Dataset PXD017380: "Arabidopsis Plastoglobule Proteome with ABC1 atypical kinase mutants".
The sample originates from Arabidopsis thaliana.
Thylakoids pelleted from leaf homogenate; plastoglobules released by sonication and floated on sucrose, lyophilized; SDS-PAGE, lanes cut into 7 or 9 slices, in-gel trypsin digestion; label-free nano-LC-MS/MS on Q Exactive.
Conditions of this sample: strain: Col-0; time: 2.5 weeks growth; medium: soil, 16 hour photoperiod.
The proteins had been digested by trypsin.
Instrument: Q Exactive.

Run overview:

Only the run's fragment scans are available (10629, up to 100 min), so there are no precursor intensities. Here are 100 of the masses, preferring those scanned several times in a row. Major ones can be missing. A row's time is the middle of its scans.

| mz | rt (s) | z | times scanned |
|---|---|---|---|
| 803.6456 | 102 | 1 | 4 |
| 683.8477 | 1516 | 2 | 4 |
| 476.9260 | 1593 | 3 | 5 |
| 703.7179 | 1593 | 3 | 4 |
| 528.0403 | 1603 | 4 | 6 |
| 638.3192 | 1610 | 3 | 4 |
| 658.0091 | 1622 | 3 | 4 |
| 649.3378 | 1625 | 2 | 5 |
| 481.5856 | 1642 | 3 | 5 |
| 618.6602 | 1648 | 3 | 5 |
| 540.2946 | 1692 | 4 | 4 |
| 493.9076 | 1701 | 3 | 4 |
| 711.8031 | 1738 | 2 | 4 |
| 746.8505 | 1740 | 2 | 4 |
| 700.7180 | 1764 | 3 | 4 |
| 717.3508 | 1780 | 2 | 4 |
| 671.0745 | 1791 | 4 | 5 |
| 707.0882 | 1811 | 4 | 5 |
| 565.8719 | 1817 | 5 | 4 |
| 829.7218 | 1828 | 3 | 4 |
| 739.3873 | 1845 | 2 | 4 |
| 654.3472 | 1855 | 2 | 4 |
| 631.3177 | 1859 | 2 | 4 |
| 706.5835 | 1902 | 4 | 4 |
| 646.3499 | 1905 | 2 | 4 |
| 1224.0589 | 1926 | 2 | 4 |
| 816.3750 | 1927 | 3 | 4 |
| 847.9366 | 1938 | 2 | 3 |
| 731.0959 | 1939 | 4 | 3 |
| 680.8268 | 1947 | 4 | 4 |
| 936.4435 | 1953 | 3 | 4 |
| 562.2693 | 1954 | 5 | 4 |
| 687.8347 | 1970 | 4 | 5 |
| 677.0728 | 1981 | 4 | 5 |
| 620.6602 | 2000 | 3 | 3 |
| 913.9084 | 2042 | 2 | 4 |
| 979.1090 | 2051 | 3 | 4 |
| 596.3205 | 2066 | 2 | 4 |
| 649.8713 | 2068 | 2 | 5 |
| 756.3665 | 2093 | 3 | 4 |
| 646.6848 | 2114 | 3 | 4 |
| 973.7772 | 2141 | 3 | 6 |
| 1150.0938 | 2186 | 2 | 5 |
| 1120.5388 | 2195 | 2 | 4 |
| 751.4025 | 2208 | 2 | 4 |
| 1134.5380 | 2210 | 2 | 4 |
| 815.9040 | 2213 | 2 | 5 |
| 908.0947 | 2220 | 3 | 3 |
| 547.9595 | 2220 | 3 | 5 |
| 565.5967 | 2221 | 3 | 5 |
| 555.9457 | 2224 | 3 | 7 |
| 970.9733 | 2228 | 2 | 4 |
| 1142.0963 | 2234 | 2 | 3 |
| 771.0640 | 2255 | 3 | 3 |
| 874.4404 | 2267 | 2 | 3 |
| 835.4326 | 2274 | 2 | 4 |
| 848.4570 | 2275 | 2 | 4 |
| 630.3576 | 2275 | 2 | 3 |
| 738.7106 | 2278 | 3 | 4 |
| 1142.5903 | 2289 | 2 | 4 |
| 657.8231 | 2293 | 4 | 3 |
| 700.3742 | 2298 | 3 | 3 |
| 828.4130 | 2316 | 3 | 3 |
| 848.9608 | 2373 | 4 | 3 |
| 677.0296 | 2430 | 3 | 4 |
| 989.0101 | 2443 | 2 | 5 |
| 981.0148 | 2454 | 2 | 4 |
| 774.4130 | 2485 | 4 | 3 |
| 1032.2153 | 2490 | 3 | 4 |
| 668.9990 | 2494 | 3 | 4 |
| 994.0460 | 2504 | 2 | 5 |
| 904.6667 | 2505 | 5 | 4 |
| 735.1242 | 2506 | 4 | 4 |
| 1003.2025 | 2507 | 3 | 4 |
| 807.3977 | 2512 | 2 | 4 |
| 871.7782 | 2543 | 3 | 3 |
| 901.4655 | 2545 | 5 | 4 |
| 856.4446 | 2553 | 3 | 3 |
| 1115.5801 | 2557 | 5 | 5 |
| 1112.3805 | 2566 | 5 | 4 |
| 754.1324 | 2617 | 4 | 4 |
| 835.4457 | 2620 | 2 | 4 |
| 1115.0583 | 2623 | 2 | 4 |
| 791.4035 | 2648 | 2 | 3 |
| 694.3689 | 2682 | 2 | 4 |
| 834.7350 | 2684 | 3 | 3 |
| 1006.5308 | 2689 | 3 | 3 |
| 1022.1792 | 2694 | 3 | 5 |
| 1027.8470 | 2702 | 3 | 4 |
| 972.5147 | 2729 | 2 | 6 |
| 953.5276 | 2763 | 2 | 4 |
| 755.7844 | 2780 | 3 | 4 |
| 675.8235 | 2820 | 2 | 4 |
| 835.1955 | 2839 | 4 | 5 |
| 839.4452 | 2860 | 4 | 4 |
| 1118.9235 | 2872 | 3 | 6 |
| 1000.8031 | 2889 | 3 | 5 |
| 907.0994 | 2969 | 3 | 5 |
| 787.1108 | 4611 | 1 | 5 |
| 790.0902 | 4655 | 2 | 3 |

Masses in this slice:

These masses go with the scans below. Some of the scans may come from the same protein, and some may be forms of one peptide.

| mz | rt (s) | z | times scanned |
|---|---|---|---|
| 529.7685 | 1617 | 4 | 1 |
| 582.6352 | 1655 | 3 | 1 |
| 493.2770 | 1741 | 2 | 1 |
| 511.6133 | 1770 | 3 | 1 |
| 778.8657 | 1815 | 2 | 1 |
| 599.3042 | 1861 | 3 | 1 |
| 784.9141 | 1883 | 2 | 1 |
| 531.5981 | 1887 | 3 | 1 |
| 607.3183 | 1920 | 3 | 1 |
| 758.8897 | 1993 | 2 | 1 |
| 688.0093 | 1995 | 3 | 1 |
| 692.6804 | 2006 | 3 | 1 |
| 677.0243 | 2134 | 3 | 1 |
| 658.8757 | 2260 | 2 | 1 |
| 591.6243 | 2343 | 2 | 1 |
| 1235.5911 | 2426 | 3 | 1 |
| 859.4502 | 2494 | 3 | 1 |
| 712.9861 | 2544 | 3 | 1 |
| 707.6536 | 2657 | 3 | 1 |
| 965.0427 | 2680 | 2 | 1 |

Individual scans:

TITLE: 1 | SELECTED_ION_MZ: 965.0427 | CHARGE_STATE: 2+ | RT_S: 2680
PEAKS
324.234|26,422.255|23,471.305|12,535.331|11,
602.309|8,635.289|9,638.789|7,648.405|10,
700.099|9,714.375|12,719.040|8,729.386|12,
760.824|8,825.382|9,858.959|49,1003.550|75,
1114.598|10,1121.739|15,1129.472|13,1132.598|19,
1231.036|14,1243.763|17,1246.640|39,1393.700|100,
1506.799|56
Explained peaks: 535.331 (y4); 648.405 (y5); 1003.550 (y8); 1132.598 (y9); 1246.640 (y10); 1393.700 (y11); 1506.799 (y12); 858.959 (y14++); 1114.598 (y9-H2O); 729.386 (PEEILF internal)
Likeliest peptide: VIPLIFNEPEEILFQK, probability 99%

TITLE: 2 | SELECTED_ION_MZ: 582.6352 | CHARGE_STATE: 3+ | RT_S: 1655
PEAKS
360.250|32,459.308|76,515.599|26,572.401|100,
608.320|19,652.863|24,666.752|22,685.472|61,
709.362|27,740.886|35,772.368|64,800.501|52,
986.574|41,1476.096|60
Explained peaks: 459.308 (y3); 685.472 (y5); 800.501 (y6); 986.574 (y8); 772.368 (y13-H2O++)
Likeliest peptide: ALQEM[Oxidation]GNGEDLLVK[Carbamidomethyl]R, probability 40%

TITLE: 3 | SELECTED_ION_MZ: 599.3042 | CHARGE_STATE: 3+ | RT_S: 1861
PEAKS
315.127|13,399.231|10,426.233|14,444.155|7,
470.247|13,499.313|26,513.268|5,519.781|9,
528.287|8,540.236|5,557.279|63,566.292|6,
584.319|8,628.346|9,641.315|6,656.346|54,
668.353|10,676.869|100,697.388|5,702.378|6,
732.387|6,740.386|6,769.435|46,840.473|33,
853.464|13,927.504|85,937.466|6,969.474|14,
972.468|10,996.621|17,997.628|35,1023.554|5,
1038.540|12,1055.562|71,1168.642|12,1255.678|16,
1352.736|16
Explained peaks: 470.247 (y4); 557.279 (y5); 656.346 (y6); 769.435 (y7); 840.473 (y8); 927.504 (y9); 1055.562 (y10); 528.287 (y10++); 1168.642 (y11); 1255.678 (y12); 628.346 (y12++); 1352.736 (y13); 676.869 (y13++); 315.127 (b3); 1038.540 (y10-NH3); 668.353 (y13-NH3++); 732.387 (y14-H2O++); 426.233 (PSIQ internal); 513.268 (PSIQS internal)
Likeliest peptide: AENEPSIQSALVSASHR, probability 99%

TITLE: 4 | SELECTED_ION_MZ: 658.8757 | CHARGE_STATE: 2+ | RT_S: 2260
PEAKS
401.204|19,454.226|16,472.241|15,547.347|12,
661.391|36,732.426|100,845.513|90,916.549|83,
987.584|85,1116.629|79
Explained peaks: 547.347 (y5); 661.391 (y6); 732.426 (y7); 845.513 (y8); 916.549 (y9); 987.584 (y10); 1116.629 (y11); 401.204 (b4); 472.241 (b5); 454.226 (b5-H2O)
Likeliest peptide: SLEAALANTLSVK, probability 99%

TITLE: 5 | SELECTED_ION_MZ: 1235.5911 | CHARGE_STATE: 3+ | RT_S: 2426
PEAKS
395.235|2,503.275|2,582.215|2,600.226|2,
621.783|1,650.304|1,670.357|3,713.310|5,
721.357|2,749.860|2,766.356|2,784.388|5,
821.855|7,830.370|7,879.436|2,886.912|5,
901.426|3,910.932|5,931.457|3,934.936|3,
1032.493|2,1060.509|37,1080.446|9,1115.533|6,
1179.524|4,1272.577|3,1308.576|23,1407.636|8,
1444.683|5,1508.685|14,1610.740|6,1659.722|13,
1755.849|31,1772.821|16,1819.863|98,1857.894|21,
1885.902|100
Explained peaks: 503.275 (y4); 721.357 (y6); 1080.446 (y9); 1179.524 (y10); 1308.576 (y11); 1407.636 (y12); 1508.685 (y13); 1819.863 (y16); 670.357 (b6); 784.388 (b7); 931.457 (b8); 1060.509 (b9); 1272.577 (b11); 1659.722 (b15); 830.370 (b15++); 1772.821 (b16); 886.912 (b16++); 1885.902 (b17); 1444.683 (y13-CH4SO); 901.426 (y16-H2O++); 713.310 (b13-H2O++); 821.855 (b15-NH3++); 934.936 (b17-NH3++); 1857.894 (a17); 600.226 (PDNGSE internal)
Likeliest peptide: LRDEGVNFEPDNGSELLPLTTVEVDDEAM[Oxidation]ELNK, probability 90%

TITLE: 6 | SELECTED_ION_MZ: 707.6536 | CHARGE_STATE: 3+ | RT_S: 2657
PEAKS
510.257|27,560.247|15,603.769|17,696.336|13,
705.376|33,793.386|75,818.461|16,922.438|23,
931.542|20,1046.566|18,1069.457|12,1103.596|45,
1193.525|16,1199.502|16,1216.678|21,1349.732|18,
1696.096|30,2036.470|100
Explained peaks: 510.257 (y4); 696.336 (y5); 793.386 (y6); 922.438 (y7); 1069.457 (y8); 1199.502 (b10); 1193.525 (y10-CH4SO); 560.247 (EPWF internal)
Likeliest peptide: DLVFFQNGMM[Oxidation]EPWFESK, probability 85%

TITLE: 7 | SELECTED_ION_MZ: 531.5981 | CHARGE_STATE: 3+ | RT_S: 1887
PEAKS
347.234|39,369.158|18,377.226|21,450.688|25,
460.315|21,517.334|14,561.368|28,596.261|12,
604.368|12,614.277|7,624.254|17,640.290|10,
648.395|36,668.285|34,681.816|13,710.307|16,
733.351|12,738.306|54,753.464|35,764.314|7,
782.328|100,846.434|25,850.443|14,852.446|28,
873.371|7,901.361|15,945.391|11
Explained peaks: 347.234 (y3); 460.315 (y4); 561.368 (y5); 648.395 (y6); 640.290 (y11++); 668.285 (b6); 782.328 (b7); 945.391 (b8); 681.816 (y12-H2O++); 764.314 (b7-H2O)
Likeliest peptide: IVTSNENYSTILSK with an aluminium ion in place of three protons (+23.958 Da); the site is not settled, probability 90%

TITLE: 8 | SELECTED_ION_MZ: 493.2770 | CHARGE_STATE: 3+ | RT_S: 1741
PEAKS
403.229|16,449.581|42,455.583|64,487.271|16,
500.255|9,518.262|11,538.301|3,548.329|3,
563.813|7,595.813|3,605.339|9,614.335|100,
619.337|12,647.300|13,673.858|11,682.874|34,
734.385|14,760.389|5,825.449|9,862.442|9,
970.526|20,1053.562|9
Explained peaks: 403.229 (y3); 518.262 (y4); 647.300 (y5); 760.389 (y6); 970.526 (y8); 563.813 (y9++); 614.335 (y10++); 682.874 (y11++); 455.583 (y11+++); 538.301 (b9++); 500.255 (y4-H2O); 605.339 (y10-H2O++); 673.858 (y11-H2O++); 487.271 (prec-H2O+++)
Likeliest peptide: LHTRPLLEDLDR, probability 99%

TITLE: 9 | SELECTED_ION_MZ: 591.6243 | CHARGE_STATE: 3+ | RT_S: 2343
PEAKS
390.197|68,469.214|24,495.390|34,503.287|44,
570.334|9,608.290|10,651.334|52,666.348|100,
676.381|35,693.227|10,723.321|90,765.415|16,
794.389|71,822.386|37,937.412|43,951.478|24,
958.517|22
Explained peaks: 390.197 (y3); 503.287 (y4); 666.348 (y5); 765.415 (y6); 951.478 (y8); 608.290 (b5); 723.321 (b6); 822.386 (b7); 937.412 (b8); 794.389 (a7)
Likeliest peptide: LLELDDVDAVYIDQK + an aluminium ion in place of three protons (+23.958 Da) (site open), probability 90%

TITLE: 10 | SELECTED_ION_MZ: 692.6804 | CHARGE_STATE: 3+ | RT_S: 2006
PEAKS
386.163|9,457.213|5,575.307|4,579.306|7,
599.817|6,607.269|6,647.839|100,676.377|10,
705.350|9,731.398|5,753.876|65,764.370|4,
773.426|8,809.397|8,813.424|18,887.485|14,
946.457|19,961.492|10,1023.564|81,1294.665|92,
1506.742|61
Explained peaks: 813.424 (y6); 1023.564 (y8); 1294.665 (y10); 647.839 (y10++); 705.350 (y11++); 1506.742 (y12); 753.876 (y12++); 946.457 (y16++); 809.397 (y13-NH3++); 764.370 (PLHTEW internal)
Likeliest peptide: AIAEGQPDPC[Propionamide]PLHTEWLK, probability 40%

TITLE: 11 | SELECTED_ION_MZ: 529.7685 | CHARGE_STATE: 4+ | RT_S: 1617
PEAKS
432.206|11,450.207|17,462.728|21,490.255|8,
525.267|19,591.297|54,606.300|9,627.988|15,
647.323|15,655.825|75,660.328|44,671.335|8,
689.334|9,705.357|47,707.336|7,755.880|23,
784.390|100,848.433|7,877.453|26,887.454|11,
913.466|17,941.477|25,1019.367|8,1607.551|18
Explained peaks: 490.255 (y4); 462.728 (y7++); 591.297 (y9++); 655.825 (y10++); 705.357 (y11++); 755.880 (y12++); 784.390 (y13++); 877.453 (y15++); 941.477 (y17++); 627.988 (y17+++); 660.328 (y18+++); 450.207 (b5); 606.300 (b7); 707.336 (b8); 432.206 (b5-H2O); 689.334 (b8-H2O); 525.267 (prec-H2O++++)
Likeliest peptide: HPGASVGTVEKEYRDEVSR, probability 99%

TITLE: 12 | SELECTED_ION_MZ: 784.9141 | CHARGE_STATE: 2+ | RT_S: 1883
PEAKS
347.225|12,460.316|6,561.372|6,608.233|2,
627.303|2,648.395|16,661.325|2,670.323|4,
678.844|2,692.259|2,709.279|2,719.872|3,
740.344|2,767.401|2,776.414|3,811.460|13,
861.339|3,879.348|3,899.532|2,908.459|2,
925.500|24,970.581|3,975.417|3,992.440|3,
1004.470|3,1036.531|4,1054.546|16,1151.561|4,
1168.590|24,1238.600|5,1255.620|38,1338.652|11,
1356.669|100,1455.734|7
Explained peaks: 460.316 (y4); 648.395 (y6); 811.460 (y7); 925.500 (y8); 1054.546 (y9); 1168.590 (y10); 1255.620 (y11); 1356.669 (y12); 678.844 (y12++); 1455.734 (y13); 1036.531 (y9-H2O); 1151.561 (y10-NH3); 1238.600 (y11-NH3); 1338.652 (y12-H2O); 670.323 (y12-NH3++); 627.303 (b6-NH3)
Likeliest peptide: IVTSNENYSTILSK, probability 99%

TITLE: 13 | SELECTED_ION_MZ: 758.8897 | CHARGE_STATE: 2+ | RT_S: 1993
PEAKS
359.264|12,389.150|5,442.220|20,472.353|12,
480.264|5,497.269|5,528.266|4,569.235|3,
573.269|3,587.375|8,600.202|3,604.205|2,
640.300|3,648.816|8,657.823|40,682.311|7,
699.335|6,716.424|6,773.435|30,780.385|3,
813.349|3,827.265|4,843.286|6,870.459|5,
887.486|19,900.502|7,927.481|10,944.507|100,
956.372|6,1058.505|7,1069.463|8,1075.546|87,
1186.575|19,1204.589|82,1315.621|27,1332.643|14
Explained peaks: 359.264 (y3); 472.353 (y4); 587.375 (y5); 716.424 (y6); 773.435 (y7); 887.486 (y8); 944.507 (y9); 1075.546 (y10); 1204.589 (y11); 1332.643 (y12); 573.269 (b5); 870.459 (y8-NH3); 927.481 (y9-NH3); 1058.505 (y10-NH3); 1186.575 (y11-H2O); 1315.621 (y12-NH3); 657.823 (y12-H2O++); 389.150 (QEM internal)
Likeliest peptide: ALQEMGNGEDLLVK, probability 99%

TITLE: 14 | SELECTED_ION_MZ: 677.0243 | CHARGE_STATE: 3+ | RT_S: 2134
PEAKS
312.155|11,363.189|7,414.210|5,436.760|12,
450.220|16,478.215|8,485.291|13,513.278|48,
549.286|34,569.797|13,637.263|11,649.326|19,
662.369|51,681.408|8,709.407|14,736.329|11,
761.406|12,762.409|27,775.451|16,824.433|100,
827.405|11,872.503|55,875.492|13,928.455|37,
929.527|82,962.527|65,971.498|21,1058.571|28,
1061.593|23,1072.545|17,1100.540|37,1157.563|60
Explained peaks: 450.220 (y3); 549.286 (y4); 662.369 (y5); 775.451 (y6); 872.503 (y7); 436.760 (y7++); 929.527 (y8); 1058.571 (y9); 414.210 (b4); 513.278 (b5); 709.407 (b7); 824.433 (b8); 971.498 (b9); 1100.540 (b10); 1157.563 (b11); 681.408 (a7); 1072.545 (a10); 312.155 (PVD internal)
Likeliest peptide: RGEAVPVDFEGPILVC[Carbamidomethyl]TR[Methyl], probability 85%

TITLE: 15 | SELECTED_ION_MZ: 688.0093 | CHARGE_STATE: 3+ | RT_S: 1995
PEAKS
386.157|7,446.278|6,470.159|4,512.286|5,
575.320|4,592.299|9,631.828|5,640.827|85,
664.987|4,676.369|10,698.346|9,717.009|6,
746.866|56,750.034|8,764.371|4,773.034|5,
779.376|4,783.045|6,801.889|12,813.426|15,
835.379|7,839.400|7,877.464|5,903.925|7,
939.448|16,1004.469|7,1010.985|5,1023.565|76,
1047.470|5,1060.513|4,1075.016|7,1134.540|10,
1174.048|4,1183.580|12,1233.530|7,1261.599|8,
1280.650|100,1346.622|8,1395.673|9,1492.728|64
Explained peaks: 446.278 (y3); 575.320 (y4); 676.369 (y5); 813.426 (y6); 1023.565 (y8); 512.286 (y8++); 592.299 (y9++); 1280.650 (y10); 640.827 (y10++); 1395.673 (y11); 698.346 (y11++); 1492.728 (y12); 746.866 (y12++); 839.400 (y14++); 903.925 (y15++); 939.448 (y16++); 631.828 (y10-H2O++); 801.889 (y13-H2O++); 764.371 (PLHTEW internal)
Likeliest peptide: AIAEGQPDPC[Carbamidomethyl]PLHTEWLK, probability 99%

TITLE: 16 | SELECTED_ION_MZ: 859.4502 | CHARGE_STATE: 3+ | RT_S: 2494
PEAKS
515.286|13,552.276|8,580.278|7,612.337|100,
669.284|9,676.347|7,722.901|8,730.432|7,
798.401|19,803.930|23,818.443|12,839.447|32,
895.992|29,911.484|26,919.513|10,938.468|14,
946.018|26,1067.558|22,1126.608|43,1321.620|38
Explained peaks: 515.286 (y5); 612.337 (y6); 798.401 (y8); 911.484 (y9); 1126.608 (y11); 803.930 (y15++); 839.447 (y16++); 895.992 (y17++); 669.284 (b7-H2O)
Likeliest peptide: GLGDTDQVLAYFAVSKLGEPPVDGK, probability 90%

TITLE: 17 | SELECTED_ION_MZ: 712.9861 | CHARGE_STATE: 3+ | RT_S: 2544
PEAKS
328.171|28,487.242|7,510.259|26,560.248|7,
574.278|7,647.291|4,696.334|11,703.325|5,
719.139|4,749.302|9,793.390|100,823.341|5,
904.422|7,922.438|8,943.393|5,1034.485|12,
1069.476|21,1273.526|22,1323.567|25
Relative to scan 6, this peptide measures about 16.00 Da heavier. The peaks in common include scan 6's y4, y5, y6, y7 and y8.
Explained peaks: 510.259 (y4); 696.334 (y5); 793.390 (y6); 922.438 (y7); 1069.476 (y8); 1273.526 (y10); 1323.567 (y11-CH4SO); 749.302 (y12-H2O++); 823.341 (y13-NH3++); 904.422 (b8-NH3); 560.248 (EPWF internal)
Likeliest peptide: DLVFFQNGM[Oxidation]M[Oxidation]EPWFESK, probability 90%

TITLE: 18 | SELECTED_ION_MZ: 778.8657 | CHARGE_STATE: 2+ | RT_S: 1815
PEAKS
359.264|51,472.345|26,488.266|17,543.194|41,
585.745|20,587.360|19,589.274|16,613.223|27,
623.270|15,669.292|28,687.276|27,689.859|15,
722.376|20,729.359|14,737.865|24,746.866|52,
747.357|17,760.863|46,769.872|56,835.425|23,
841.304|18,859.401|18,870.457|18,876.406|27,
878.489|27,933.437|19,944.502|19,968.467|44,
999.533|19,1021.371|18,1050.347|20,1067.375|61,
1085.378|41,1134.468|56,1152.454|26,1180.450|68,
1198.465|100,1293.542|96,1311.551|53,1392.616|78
Explained peaks: 359.264 (y3); 472.345 (y4); 944.502 (y9); 613.223 (b5); 841.304 (b8); 1085.378 (b10); 1198.465 (b11); 1311.551 (b12); 870.457 (y8-NH3); 1067.375 (b10-H2O); 1134.468 (b11-CH4SO); 1180.450 (b11-H2O); 1293.542 (b12-H2O); 1392.616 (b13-H2O); 746.866 (prec-CH4SO++); 769.872 (prec-H2O++)
Likeliest peptide: ALQEM[Oxidation]GNGEDLLVK and an aluminium ion in place of three protons (+23.958 Da), position not fixed by the fragments, probability 35%

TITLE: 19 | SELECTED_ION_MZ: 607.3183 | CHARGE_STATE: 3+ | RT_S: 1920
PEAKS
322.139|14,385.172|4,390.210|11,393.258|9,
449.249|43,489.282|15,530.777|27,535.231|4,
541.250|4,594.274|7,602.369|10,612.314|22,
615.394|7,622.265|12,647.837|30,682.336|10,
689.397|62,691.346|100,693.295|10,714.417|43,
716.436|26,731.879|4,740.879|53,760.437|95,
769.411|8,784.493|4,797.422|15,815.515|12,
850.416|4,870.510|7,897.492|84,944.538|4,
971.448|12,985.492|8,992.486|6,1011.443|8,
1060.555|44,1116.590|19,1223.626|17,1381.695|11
Explained peaks: 390.210 (y3); 489.282 (y4); 602.369 (y5); 689.397 (y6); 760.437 (y7); 897.492 (y8); 449.249 (y8++); 1060.555 (y9); 530.777 (y9++); 1223.626 (y10); 612.314 (y10++); 647.837 (y11++); 1381.695 (y12); 691.346 (y12++); 740.879 (y13++); 797.422 (y14++); 682.336 (y12-H2O++); 731.879 (y13-H2O++); 322.139 (SAY internal); 535.231 (AYYH internal)
Likeliest peptide: EPIVSAYYHASIVSQR, probability 99%

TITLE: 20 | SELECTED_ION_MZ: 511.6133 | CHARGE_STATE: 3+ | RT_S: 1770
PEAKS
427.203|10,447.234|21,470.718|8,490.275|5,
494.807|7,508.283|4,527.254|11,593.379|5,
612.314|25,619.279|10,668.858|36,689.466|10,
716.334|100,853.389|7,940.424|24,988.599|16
Explained peaks: 447.234 (y5); 619.279 (y7); 716.334 (y8); 853.389 (y9); 427.203 (y9++); 940.424 (y10); 470.718 (y10++); 527.254 (y11++); 612.314 (y13++); 668.858 (y14++)
Likeliest peptide: PVIGILSHPGDGASGR, probability 99%

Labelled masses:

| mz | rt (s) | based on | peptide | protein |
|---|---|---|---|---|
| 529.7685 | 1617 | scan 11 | HPGASVGTVEKEYRDEVSR | Nuclear protein (A0A178WL48) |
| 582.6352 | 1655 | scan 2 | ALQEM[Oxidation]GNGEDLLVK[Carbamidomethyl]R (only a guess) | Nuclear protein (A0A178WL48), if the peptide is right |
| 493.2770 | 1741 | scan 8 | LHTRPLLEDLDR | SAT3 |
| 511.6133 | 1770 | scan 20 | PVIGILSHPGDGASGR | GGH2 (or a close relative) |
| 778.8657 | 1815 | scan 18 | ALQEM[Oxidation]GNGEDLLVK + an aluminium ion in place of three protons (+23.958 Da) (site open) (only a guess) | Nuclear protein (A0A178WL48), if the peptide is right |
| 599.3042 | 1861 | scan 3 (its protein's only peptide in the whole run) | AENEPSIQSALVSASHR | non-specific serine/threonine protein kinase (A0A7G2EVH9) (rests on one peptide) |
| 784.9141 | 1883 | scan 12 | IVTSNENYSTILSK | At2g25830 |
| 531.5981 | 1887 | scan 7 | IVTSNENYSTILSK with an aluminium ion in place of three protons (+23.958 Da); the site is not settled | At2g25830 |
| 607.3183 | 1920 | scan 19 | EPIVSAYYHASIVSQR | SAT3 |
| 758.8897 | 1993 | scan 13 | ALQEMGNGEDLLVK | Nuclear protein (A0A178WL48) |
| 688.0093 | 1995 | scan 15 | AIAEGQPDPC[Carbamidomethyl]PLHTEWLK | Nuclear protein (A0A178WL48) |
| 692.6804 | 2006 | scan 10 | AIAEGQPDPC[Propionamide]PLHTEWLK (only a guess) | Nuclear protein (A0A178WL48), if the peptide is right |
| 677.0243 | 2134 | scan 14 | RGEAVPVDFEGPILVC[Carbamidomethyl]TR[Methyl] | Nuclear protein (A0A178WL48) |
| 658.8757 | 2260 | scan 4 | SLEAALANTLSVK | SAT3 |
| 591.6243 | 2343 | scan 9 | LLELDDVDAVYIDQK with an aluminium ion in place of three protons (+23.958 Da) (unlocalised) | At2g25830 |
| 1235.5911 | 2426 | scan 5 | LRDEGVNFEPDNGSELLPLTTVEVDDEAM[Oxidation]ELNK | At2g25830 |
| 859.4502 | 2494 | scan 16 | GLGDTDQVLAYFAVSKLGEPPVDGK | Nuclear protein (A0A178WL48) |
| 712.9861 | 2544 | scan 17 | DLVFFQNGM[Oxidation]M[Oxidation]EPWFESK | Nuclear protein (A0A178WL48) |
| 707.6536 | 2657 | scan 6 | DLVFFQNGMM[Oxidation]EPWFESK | Nuclear protein (A0A178WL48) |
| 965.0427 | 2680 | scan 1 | VIPLIFNEPEEILFQK | GGH2 |

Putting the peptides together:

- Scans 1 and 20: 2 peptides of Gamma-glutamyl hydrolase 2 (GGH2, O65355). These scans cover residues 54-69 and 94-109 of its 347 residues. 1 of the peptides could also come from a close relative.
- Scans 4, 8 and 19: 3 peptides of Serine acetyltransferase 3, mitochondrial (SAT3, Q39218). These scans cover residues 107-118 and 140-168 of its 391 residues.
- Scans 5, 7, 9 and 12: 3 peptides of Probable transcriptional regulatory protein At2g25830 (At2g25830, O82314). These scans cover residues 265-311 and 317-331 of its 331 residues.
- Scans 6, 11, 13, 14, 15, 16 and 17: 6 peptides of Nuclear protein (At1g16080, A0A178WL48). These scans cover residues 68-99, 117-158, 217-235 and 291-308 of its 313 residues. Scans 2, 10 and 18 may belong here too.